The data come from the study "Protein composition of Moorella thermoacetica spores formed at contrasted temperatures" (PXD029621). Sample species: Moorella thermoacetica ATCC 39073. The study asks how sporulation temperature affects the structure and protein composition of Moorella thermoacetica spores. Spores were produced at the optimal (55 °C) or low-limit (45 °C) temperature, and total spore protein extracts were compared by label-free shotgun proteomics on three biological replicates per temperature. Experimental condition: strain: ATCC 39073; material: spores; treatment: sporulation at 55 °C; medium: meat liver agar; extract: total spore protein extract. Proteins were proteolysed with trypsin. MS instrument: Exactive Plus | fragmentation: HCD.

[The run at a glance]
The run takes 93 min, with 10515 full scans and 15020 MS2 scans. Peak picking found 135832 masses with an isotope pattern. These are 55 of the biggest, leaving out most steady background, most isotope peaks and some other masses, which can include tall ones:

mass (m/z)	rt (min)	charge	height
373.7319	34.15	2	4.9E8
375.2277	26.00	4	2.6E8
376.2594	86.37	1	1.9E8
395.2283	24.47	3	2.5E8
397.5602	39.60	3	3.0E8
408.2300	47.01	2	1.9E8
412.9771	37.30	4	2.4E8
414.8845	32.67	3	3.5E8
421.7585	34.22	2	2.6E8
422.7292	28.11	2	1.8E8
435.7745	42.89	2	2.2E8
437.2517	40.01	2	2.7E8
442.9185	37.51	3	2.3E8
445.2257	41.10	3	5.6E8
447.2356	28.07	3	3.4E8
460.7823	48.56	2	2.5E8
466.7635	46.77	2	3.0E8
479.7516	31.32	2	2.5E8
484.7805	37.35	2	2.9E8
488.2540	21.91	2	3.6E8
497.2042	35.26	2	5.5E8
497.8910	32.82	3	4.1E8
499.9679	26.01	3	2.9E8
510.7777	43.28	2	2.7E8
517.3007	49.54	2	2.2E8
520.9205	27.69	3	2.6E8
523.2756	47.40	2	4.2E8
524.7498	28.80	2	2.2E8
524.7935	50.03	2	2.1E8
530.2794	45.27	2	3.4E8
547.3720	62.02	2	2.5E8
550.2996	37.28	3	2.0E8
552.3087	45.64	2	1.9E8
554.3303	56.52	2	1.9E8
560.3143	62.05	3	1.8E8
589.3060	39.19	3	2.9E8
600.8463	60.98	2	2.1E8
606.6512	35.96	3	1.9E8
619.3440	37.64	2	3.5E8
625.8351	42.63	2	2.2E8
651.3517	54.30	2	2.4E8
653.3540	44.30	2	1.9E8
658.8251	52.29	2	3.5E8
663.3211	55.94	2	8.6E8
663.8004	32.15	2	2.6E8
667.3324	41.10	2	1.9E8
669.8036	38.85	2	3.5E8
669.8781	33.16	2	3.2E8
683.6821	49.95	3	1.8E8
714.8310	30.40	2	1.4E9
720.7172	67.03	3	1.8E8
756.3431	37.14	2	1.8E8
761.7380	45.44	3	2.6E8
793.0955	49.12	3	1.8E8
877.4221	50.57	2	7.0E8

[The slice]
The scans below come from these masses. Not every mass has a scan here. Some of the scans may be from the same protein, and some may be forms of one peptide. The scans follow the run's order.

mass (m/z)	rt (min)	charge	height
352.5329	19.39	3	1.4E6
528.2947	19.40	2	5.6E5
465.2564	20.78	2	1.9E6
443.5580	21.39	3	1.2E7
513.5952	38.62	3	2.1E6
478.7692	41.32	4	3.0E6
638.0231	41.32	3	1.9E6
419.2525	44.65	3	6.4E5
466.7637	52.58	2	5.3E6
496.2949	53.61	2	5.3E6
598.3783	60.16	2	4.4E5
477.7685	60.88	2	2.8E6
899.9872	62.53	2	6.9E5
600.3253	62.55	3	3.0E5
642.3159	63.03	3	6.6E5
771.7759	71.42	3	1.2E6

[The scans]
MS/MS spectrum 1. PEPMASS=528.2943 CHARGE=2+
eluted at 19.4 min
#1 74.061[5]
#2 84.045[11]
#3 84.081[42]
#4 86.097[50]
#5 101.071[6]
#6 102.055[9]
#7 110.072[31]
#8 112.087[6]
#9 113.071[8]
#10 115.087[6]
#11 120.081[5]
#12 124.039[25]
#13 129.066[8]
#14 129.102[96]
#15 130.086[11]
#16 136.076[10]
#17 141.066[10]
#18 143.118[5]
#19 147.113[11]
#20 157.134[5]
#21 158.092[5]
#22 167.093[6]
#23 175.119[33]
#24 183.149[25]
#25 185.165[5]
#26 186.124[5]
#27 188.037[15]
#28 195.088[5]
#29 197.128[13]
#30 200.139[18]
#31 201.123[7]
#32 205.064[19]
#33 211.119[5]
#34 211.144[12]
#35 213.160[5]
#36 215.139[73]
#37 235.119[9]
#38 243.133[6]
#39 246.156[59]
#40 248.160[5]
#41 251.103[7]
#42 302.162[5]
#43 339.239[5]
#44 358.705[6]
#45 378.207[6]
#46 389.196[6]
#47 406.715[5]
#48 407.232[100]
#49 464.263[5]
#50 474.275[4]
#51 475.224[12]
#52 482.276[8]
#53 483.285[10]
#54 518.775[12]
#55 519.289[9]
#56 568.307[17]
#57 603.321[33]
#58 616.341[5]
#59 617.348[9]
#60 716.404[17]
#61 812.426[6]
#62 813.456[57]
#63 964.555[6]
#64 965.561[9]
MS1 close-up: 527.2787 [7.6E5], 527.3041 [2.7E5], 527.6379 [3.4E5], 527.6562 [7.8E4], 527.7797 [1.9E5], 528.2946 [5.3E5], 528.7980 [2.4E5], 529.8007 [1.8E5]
Interpreted peaks: y7++ (407.232) | a2 (215.139) | y2 (246.156) | y7 (813.456) | imm L/I (86.097) | imm K-NH3 (84.081) | y5 (603.321) | y1 (175.119) | internal IP-CO (183.149) | internal PLKND (568.307) | y6 (716.404) | internal IP (211.144) | y4 (475.224) | imm E-H2O (84.045) | a1 (102.055) | parent-H2O++ (519.289) | b2 (243.133) | imm R-NH3 (112.087) | y6++ (358.705) | y1-NH3 (158.092) | y5++ (302.162) | internal PLK (339.239)
Sequence: EIPLKNDAR, confident, 99%

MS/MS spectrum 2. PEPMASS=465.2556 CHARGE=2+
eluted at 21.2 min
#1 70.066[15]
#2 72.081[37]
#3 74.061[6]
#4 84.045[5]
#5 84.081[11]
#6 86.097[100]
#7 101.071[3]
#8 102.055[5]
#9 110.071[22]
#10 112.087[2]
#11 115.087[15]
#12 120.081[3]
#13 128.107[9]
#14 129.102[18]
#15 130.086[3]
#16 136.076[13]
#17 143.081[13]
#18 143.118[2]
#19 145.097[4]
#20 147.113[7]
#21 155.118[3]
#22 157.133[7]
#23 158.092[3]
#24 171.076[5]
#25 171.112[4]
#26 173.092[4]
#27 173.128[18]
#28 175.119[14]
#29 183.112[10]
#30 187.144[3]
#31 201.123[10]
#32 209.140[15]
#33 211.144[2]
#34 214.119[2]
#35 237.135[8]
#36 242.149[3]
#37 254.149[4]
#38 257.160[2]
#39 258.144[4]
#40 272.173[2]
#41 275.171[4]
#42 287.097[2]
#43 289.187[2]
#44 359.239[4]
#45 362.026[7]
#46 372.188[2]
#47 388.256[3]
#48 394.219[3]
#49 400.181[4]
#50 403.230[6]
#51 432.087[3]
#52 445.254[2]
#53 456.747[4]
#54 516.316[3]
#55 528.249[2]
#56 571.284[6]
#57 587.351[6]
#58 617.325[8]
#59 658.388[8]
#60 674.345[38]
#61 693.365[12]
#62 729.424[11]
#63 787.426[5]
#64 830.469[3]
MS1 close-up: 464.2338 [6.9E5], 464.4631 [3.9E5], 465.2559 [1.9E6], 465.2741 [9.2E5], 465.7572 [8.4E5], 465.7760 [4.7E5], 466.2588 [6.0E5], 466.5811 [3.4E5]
Interpreted peaks: imm L/I (86.097) | y7 (674.345) | y1-H2O (129.102) | a2 (115.087) | b2 (143.081) | imm K-NH3 (84.081) | y6 (617.325) | y1 (147.113) | y8 (787.426) | imm Q-NH3 (84.045) | parent-NH3++ (456.747) | y2 (275.171) | y2-NH3 (258.144) | y3 (388.256) | y1-NH3 (130.086) | internal AIG (242.149) | imm Q (101.071) | y8++ (394.219) | y2-H2O (257.160) | internal GGGD (287.097)
Sequence: AAIGGGDLQK, confident, 99%
Apparently also in the isolation window: VTAAAINAAK [z=2] - b2 (201.123) | y3 (289.187) | y4 (403.230) | y5 (516.316) | y6 (587.351) | y7 (658.388) | y8 (729.424) | y9 (830.469)

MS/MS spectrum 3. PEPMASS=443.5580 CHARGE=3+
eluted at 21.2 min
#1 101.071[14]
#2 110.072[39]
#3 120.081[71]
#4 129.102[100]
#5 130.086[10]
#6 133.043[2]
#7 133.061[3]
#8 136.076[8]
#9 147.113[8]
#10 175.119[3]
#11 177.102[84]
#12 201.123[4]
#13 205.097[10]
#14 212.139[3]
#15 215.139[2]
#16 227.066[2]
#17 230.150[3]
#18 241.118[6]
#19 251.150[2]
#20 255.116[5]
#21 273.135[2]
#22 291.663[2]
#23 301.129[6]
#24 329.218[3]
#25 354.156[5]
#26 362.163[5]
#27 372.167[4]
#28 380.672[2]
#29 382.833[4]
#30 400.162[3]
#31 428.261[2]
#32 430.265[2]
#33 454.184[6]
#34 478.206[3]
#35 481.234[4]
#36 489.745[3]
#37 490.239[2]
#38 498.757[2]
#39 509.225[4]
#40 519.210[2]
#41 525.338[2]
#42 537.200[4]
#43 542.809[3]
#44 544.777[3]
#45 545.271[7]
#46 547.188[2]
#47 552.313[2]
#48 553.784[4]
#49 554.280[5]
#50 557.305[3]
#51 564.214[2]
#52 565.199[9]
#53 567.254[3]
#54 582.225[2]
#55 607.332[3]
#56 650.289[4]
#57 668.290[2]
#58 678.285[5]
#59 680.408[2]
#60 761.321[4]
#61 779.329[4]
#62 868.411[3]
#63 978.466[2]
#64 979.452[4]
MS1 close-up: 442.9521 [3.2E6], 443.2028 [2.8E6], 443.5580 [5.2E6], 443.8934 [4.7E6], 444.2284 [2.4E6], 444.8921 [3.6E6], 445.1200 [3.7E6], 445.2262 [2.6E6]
Interpreted peaks: -
Sequence: no confident match

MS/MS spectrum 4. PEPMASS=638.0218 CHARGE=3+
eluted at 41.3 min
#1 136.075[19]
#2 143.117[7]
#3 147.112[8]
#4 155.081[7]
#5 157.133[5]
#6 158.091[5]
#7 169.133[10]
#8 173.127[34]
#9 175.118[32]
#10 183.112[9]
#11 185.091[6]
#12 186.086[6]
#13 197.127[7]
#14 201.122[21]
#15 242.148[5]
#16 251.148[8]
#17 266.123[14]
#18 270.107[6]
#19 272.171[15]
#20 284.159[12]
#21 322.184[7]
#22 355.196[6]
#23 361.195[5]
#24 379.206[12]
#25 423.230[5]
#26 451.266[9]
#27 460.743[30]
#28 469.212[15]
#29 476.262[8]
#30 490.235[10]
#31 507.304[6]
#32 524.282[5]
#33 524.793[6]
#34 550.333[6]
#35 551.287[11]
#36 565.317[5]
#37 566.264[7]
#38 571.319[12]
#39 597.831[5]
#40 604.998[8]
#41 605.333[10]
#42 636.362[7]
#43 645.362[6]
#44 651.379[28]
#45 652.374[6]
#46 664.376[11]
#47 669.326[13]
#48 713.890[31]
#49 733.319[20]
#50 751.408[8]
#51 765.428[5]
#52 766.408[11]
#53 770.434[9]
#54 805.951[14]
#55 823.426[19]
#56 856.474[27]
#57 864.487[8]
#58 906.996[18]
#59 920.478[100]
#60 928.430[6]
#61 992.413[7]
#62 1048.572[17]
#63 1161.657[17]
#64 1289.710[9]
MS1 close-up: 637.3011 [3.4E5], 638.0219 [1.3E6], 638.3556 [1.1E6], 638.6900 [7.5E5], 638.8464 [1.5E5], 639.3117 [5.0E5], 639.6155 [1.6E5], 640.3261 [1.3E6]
Interpreted peaks: y8 (920.478) | a2 (173.127) | y1 (175.118) | y12++ (713.890) | y8++ (460.743) | y5 (651.379) | y15++ (856.474) | b2 (201.122) | y7 (823.426) | imm Y (136.075) | y16++ (906.996) | y9 (1048.572) | y10 (1161.657) | internal HQ (266.123) | y14++ (805.951) | internal LHQ (379.206) | b3-H2O (284.159) | y15+++ (571.319) | y6 (766.408) | b6-H2O (605.333) | y3 (451.266) | b2-H2O (183.112) | y13++ (770.434) | y11 (1289.710) | b7 (751.408) | internal LH (251.148) | y16+++ (604.998) | b8 (864.487) | y11-H2O++ (636.362) | internal PG (155.081) | internal ALH (322.184) | internal HQLK (507.304) | internal PGD (270.107) | b4-H2O (355.196) | y4 (550.333) | y11++ (645.362) | y9++ (524.793) | b11-NH3++ (565.317) | internal QL (242.148) | y1-NH3 (158.091) | internal TALH (423.230)
Sequence: VTTALHQLKPGDTVYLR, probable, 90%

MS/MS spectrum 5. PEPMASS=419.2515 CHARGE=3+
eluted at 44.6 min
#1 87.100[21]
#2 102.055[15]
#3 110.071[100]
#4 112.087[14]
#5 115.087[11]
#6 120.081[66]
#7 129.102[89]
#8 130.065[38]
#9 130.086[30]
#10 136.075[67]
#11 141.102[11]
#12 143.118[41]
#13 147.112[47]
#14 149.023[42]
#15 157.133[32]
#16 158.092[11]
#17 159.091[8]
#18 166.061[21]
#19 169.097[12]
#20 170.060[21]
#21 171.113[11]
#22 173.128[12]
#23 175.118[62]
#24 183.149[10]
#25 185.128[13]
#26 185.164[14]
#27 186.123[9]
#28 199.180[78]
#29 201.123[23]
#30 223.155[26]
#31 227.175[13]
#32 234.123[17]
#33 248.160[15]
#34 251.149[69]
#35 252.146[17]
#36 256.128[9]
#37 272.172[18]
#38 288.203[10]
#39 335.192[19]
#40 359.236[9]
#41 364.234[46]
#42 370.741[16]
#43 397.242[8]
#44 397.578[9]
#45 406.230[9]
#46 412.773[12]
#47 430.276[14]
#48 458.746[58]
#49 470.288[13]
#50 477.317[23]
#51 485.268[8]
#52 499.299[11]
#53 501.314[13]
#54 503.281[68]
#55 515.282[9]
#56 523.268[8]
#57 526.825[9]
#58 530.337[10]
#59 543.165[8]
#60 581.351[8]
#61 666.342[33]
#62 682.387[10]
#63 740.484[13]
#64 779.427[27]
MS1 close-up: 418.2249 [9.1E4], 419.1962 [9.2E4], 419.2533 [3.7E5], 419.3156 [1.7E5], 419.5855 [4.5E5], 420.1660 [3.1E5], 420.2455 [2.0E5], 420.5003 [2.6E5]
Interpreted peaks: imm H (110.071) | y1-H2O (129.102) | a2 (199.180) | y5 (503.281) | imm Y (136.075) | y8++ (458.746) | y1 (147.112) | internal IIH (364.234) | y6 (666.342) | y1-NH3 (130.086) | y7 (779.427) | b4 (477.317) | y3 (335.192) | y5++ (252.146) | y2 (248.160) | b2 (227.175) | internal PAS (256.128) | y4 (406.230) | y5-H2O (485.268)
Sequence: IIIHLYPASTK, confident, 99%

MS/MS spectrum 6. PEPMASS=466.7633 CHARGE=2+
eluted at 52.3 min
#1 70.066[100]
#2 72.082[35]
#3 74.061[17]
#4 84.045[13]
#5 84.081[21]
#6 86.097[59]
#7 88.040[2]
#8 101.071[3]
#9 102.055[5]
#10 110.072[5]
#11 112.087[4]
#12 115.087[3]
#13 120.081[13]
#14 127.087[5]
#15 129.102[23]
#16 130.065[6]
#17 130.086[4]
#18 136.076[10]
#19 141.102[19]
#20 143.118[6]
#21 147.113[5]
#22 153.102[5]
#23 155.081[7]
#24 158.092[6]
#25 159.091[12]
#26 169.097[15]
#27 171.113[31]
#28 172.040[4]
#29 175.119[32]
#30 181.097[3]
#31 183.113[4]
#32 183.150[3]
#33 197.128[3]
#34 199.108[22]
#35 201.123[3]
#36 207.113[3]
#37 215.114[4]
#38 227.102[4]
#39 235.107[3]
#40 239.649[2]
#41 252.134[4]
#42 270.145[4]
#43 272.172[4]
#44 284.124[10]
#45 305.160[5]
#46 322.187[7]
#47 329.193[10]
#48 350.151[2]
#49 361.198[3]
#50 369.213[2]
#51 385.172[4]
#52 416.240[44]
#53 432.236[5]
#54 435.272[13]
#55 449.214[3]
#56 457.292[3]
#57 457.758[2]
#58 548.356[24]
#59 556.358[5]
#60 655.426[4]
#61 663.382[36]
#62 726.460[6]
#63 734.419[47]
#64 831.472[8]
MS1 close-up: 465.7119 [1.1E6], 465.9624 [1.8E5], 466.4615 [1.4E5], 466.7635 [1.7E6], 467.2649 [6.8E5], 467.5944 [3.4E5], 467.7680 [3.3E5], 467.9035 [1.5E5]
Interpreted peaks: imm P (70.066) | imm L/I (86.097) | y6 (734.419) | y7++ (416.240) | y5 (663.382) | y1 (175.119) | a2 (171.113) | y4 (548.356) | b2 (199.108) | internal PA-CO (141.102) | a1 (74.061) | internal PA (169.097) | imm F (120.081) | y3 (435.272) | internal PAD (284.124) | y7 (831.472) | y2 (322.187) | y1-NH3 (158.092) | y2-NH3 (305.160) | imm R-NH3 (112.087) | b4 (385.172) | b3-H2O (252.134) | b3 (270.145) | b2-H2O (181.097) | parent-H2O++ (457.758) | imm D (88.040)
Sequence: TPADILFR, confident, 99%

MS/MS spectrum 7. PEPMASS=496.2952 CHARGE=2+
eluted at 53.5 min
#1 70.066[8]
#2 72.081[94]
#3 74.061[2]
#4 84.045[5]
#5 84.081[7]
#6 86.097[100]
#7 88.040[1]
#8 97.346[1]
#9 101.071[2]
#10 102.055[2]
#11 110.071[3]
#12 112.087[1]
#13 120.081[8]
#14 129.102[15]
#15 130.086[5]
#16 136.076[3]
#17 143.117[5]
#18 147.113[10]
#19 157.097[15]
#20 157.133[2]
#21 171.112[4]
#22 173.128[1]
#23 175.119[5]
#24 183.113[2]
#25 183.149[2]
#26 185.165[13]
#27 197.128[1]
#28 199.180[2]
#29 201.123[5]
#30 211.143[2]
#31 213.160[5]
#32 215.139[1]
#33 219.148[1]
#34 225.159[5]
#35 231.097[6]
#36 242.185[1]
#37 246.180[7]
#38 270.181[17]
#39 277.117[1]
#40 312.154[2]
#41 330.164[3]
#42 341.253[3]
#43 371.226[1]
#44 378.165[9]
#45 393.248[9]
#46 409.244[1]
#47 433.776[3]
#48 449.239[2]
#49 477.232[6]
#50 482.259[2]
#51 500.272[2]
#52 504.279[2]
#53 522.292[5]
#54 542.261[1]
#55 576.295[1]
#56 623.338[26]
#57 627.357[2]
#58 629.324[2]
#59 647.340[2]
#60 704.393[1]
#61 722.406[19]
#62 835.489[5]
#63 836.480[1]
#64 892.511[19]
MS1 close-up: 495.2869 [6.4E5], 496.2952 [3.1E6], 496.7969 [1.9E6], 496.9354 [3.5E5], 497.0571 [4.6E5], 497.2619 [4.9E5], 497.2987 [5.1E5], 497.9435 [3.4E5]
Interpreted peaks: imm L/I (86.097) | imm V (72.081) | y5 (623.338) | y6 (722.406) | y8 (892.511) | b3 (270.181) | b2 (157.097) | a2 (129.102) | internal LV-CO (185.165) | y1 (147.113) | internal TEF (378.165) | y3 (393.248) | imm F (120.081) | imm K-NH3 (84.081) | y2 (246.180) | internal VTEF (477.232) | internal TE (231.097) | y7 (835.489) | internal GL-CO (143.117) | imm E-H2O (84.045) | y1-NH3 (130.086) | internal VT (201.123) | y4 (522.292) | internal LV (213.160) | internal GL (171.112) | internal VTE (330.164) | imm E (102.055) | internal VTE-H2O (312.154) | imm T (74.061) | internal VT-H2O (183.113) | y4-H2O (504.279) | y7-H2O++ (409.244) | internal EF (277.117) | internal VT-CO (173.128) | y6-H2O (704.393) | a3 (242.185) | internal GLVT (371.226)
Sequence: VGLVTEFVK, confident, 99%

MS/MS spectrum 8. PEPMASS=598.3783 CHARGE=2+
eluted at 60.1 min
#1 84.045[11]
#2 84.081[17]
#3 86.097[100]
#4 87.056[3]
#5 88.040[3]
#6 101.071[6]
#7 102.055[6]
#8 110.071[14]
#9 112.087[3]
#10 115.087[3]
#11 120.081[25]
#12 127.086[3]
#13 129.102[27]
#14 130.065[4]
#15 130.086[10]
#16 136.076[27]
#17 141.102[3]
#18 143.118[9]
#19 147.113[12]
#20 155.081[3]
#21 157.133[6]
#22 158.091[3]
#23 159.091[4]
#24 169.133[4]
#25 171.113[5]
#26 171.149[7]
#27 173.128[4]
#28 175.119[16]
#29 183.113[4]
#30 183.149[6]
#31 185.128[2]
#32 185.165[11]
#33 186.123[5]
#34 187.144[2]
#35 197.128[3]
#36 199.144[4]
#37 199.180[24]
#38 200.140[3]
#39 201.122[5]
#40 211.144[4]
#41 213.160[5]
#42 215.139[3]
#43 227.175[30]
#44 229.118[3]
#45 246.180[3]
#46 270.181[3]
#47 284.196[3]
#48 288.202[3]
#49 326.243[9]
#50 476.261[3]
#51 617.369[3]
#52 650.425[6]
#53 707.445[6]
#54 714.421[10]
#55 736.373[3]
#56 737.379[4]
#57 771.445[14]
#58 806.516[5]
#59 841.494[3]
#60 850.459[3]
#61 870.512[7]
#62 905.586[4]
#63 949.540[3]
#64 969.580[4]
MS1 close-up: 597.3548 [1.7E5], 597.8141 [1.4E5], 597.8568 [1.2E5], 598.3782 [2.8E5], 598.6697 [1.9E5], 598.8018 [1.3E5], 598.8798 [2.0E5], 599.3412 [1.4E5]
Interpreted peaks: imm L/I (86.097) | b2 (227.175) | y1-H2O (129.102) | a2 (199.180) | imm K-NH3 (84.081) | y7 (771.445) | y1 (147.113) | internal IV-CO (185.165) | y6 (714.421) | y1-NH3 (130.086) | b3 (326.243) | internal VV-CO (171.149) | y8 (870.512) | internal PL-CO (183.149) | y6-CH4SO (650.425) | y7-CH4SO (707.445) | y8-CH4SO (806.516) | internal IV (213.160) | internal PL (211.144) | y9-CH4SO (905.586) | y9 (969.580) | internal VV (199.144) | y5 (617.369) | internal GP (155.081) | internal GP-CO (127.086)
Sequence: IIVVGPPLM[Oxidation]IK, confident, 99%

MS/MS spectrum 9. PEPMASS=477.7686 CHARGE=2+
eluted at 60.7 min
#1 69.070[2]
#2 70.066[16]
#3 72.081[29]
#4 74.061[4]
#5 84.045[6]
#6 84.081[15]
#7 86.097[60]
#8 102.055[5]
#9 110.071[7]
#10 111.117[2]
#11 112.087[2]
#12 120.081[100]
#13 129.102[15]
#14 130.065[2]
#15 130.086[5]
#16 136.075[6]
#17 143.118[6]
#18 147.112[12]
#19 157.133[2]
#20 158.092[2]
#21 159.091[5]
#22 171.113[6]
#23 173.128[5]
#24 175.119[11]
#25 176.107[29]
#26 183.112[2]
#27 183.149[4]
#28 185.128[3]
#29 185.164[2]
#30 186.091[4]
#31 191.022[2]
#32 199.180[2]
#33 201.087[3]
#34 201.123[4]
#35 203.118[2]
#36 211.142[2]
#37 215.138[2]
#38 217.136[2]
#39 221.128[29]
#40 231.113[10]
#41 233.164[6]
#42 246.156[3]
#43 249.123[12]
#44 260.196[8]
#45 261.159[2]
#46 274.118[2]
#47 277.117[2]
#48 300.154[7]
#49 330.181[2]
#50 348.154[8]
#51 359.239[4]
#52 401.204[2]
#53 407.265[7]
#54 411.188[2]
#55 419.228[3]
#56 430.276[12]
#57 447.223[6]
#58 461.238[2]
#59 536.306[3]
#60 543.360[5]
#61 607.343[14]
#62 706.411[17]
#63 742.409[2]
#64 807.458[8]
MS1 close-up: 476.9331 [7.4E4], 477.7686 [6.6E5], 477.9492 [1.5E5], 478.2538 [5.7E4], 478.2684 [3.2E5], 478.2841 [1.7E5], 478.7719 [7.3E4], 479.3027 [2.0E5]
Interpreted peaks: imm F (120.081) | imm L/I (86.097) | a2 (221.128) | imm V (72.081) | y6 (706.411) | imm K-NH3 (84.081) | y1-H2O (129.102) | y5 (607.343) | y1 (147.112) | b2 (249.123) | b2-H2O (231.113) | internal AEF (348.154) | y7 (807.458) | y2 (260.196) | internal VAE (300.154) | y3 (407.265) | internal VA-CO (143.118) | imm E-H2O (84.045) | internal VAEF (447.223) | internal FI-CO (233.164) | internal VA (171.113) | y1-NH3 (130.086) | internal TV-CO (173.128) | imm E (102.055) | imm T (74.061) | internal TV (201.123) | y4 (536.306) | internal AE (201.087) | b4 (419.228) | internal AEFI (461.238) | internal TV-H2O (183.112) | b3-H2O (330.181) | internal EF (277.117) | internal FI (261.159) | internal TVAE (401.204)
Sequence: FTVAEFIK, confident, 99%

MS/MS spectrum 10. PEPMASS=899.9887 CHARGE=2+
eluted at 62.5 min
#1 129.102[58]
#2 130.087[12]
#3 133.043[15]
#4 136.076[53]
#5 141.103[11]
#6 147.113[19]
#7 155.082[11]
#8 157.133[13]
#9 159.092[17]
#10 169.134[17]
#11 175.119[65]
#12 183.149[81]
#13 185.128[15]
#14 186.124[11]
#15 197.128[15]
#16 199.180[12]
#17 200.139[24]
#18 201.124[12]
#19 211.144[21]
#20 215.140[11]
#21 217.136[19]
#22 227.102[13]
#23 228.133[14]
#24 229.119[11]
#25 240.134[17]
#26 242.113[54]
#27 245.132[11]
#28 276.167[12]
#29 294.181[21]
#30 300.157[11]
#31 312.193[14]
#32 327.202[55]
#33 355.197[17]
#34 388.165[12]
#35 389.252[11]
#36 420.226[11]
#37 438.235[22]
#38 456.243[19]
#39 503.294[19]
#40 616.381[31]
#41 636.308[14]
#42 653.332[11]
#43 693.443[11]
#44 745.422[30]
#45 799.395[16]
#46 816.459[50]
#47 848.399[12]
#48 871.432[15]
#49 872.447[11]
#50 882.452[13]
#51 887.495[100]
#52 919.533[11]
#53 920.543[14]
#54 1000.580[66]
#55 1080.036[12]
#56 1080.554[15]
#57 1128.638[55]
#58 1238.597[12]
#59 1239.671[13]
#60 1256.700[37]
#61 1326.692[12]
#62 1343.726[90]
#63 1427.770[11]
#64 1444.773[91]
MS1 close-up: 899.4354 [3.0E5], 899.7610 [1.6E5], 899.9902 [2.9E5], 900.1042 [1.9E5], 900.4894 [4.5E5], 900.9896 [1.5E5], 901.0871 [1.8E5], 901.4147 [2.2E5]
Interpreted peaks: y8 (887.495) | y13 (1444.773) | y12 (1343.726) | internal PI-CO (183.149) | y9 (1000.580) | y1 (175.119) | a4 (327.202) | y10 (1128.638) | b3 (242.113) | y7 (816.459) | y11 (1256.700) | y5 (616.381) | y6 (745.422) | internal LN-CO (200.139) | b5-H2O (438.235) | internal PIT-H2O (294.181) | internal PI (211.144) | y4 (503.294) | b5 (456.243) | b4 (355.197) | b8 (799.395) | internal IT-H2O (197.128) | internal IA (185.128) | internal PIT (312.193) | internal LN (228.133) | y11-NH3 (1239.671) | internal IA-CO (157.133) | y2 (276.167) | y12-NH3 (1326.692) | b7-H2O (653.332) | internal IT (215.140) | internal GP (155.082) | y3 (389.252)
Sequence: SGPITSQQIAAELNLTR, confident, 99%

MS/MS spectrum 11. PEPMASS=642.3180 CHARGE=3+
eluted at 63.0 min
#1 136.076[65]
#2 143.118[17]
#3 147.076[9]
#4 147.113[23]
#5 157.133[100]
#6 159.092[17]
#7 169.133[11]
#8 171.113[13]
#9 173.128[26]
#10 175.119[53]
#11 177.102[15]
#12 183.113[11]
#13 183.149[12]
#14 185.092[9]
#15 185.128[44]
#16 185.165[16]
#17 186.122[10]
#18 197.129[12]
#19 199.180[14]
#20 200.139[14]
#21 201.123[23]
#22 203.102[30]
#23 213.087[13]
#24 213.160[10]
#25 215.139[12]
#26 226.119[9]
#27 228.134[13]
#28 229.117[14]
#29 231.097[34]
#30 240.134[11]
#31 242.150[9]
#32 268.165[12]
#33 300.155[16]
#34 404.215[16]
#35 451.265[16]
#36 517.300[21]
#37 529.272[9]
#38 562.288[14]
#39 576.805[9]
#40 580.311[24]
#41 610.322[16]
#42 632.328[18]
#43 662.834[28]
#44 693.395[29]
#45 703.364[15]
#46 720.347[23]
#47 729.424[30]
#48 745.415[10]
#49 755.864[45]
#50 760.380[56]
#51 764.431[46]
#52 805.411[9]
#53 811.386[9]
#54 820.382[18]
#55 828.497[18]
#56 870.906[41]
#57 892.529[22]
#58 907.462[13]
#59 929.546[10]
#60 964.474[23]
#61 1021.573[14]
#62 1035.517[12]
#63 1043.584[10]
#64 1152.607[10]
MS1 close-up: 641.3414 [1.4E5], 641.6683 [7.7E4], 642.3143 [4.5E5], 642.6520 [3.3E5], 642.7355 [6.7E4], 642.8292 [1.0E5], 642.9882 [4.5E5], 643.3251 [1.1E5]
Interpreted peaks: a2 (157.133) | imm Y (136.076) | y1 (175.119) | y6 (764.431) | y13++ (755.864) | b2 (185.128) | y15++ (870.906) | internal TE (231.097) | internal TE-CO (203.102) | y5 (693.395) | y11++ (662.834) | y4 (580.311) | y12++ (720.347) | y7 (892.529) | y14++ (820.382) | y3 (451.265) | y8 (1021.573) | internal KA (200.139) | y4-H2O (562.288) | internal TE-H2O (213.087) | internal LT (215.139) | internal LT-H2O (197.129) | b3-H2O (268.165) | y9 (1152.607) | y14-H2O++ (811.386) | y9++ (576.805)
Sequence: ALTEAN[Deamidated]GDMEKAIEYLR, confident, 99%

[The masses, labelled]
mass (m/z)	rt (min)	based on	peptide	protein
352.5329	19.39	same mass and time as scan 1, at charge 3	EIPLKNDAR	Oxidoreductase FAD/NAD(P)-binding protein (Q2RJA6)
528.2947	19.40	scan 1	EIPLKNDAR	Oxidoreductase FAD/NAD(P)-binding protein (Q2RJA6)
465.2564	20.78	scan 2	AAIGGGDLQK	Putative signal-transduction protein with CBS domains (Q2RKV4)
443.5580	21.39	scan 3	no label	-
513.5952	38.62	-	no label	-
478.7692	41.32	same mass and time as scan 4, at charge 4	VTTALHQLKPGDTVYLR	Oxidoreductase FAD/NAD(P)-binding protein (Q2RJA6)
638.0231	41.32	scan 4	VTTALHQLKPGDTVYLR	Oxidoreductase FAD/NAD(P)-binding protein (Q2RJA6)
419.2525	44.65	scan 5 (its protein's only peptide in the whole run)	IIIHLYPASTK	Dihydrodipicolinate synthetase (Q2RKS9) (rests on one peptide)
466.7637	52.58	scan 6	TPADILFR	Oxidoreductase FAD/NAD(P)-binding protein (Q2RJA6)
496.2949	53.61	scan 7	VGLVTEFVK	Oxidoreductase FAD/NAD(P)-binding protein (Q2RJA6)
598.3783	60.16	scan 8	IIVVGPPLM[Oxidation]IK	Oxidoreductase FAD/NAD(P)-binding protein (Q2RJA6)
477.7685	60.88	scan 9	FTVAEFIK	Oxidoreductase FAD/NAD(P)-binding protein (Q2RJA6)
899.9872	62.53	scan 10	SGPITSQQIAAELNLTR	Putative signal-transduction protein with CBS domains (Q2RKV4)
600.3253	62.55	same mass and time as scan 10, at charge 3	SGPITSQQIAAELNLTR	Putative signal-transduction protein with CBS domains (Q2RKV4)
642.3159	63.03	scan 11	ALTEAN[Deamidated]GDMEKAIEYLR	tsf
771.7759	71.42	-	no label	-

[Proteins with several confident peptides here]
- Scans 1, 4, 6, 7, 8 and 9: 6 peptides of Oxidoreductase FAD/NAD(P)-binding protein (Moth_1169, Q2RJA6). These scans cover residues 76-92, 146-153 and 180-216 of its 266 residues.
- Scans 2 and 10: 2 peptides of Putative signal-transduction protein with CBS domains (Moth_0605, Q2RKV4). These scans cover residues 17-33 and 129-138 of its 211 residues.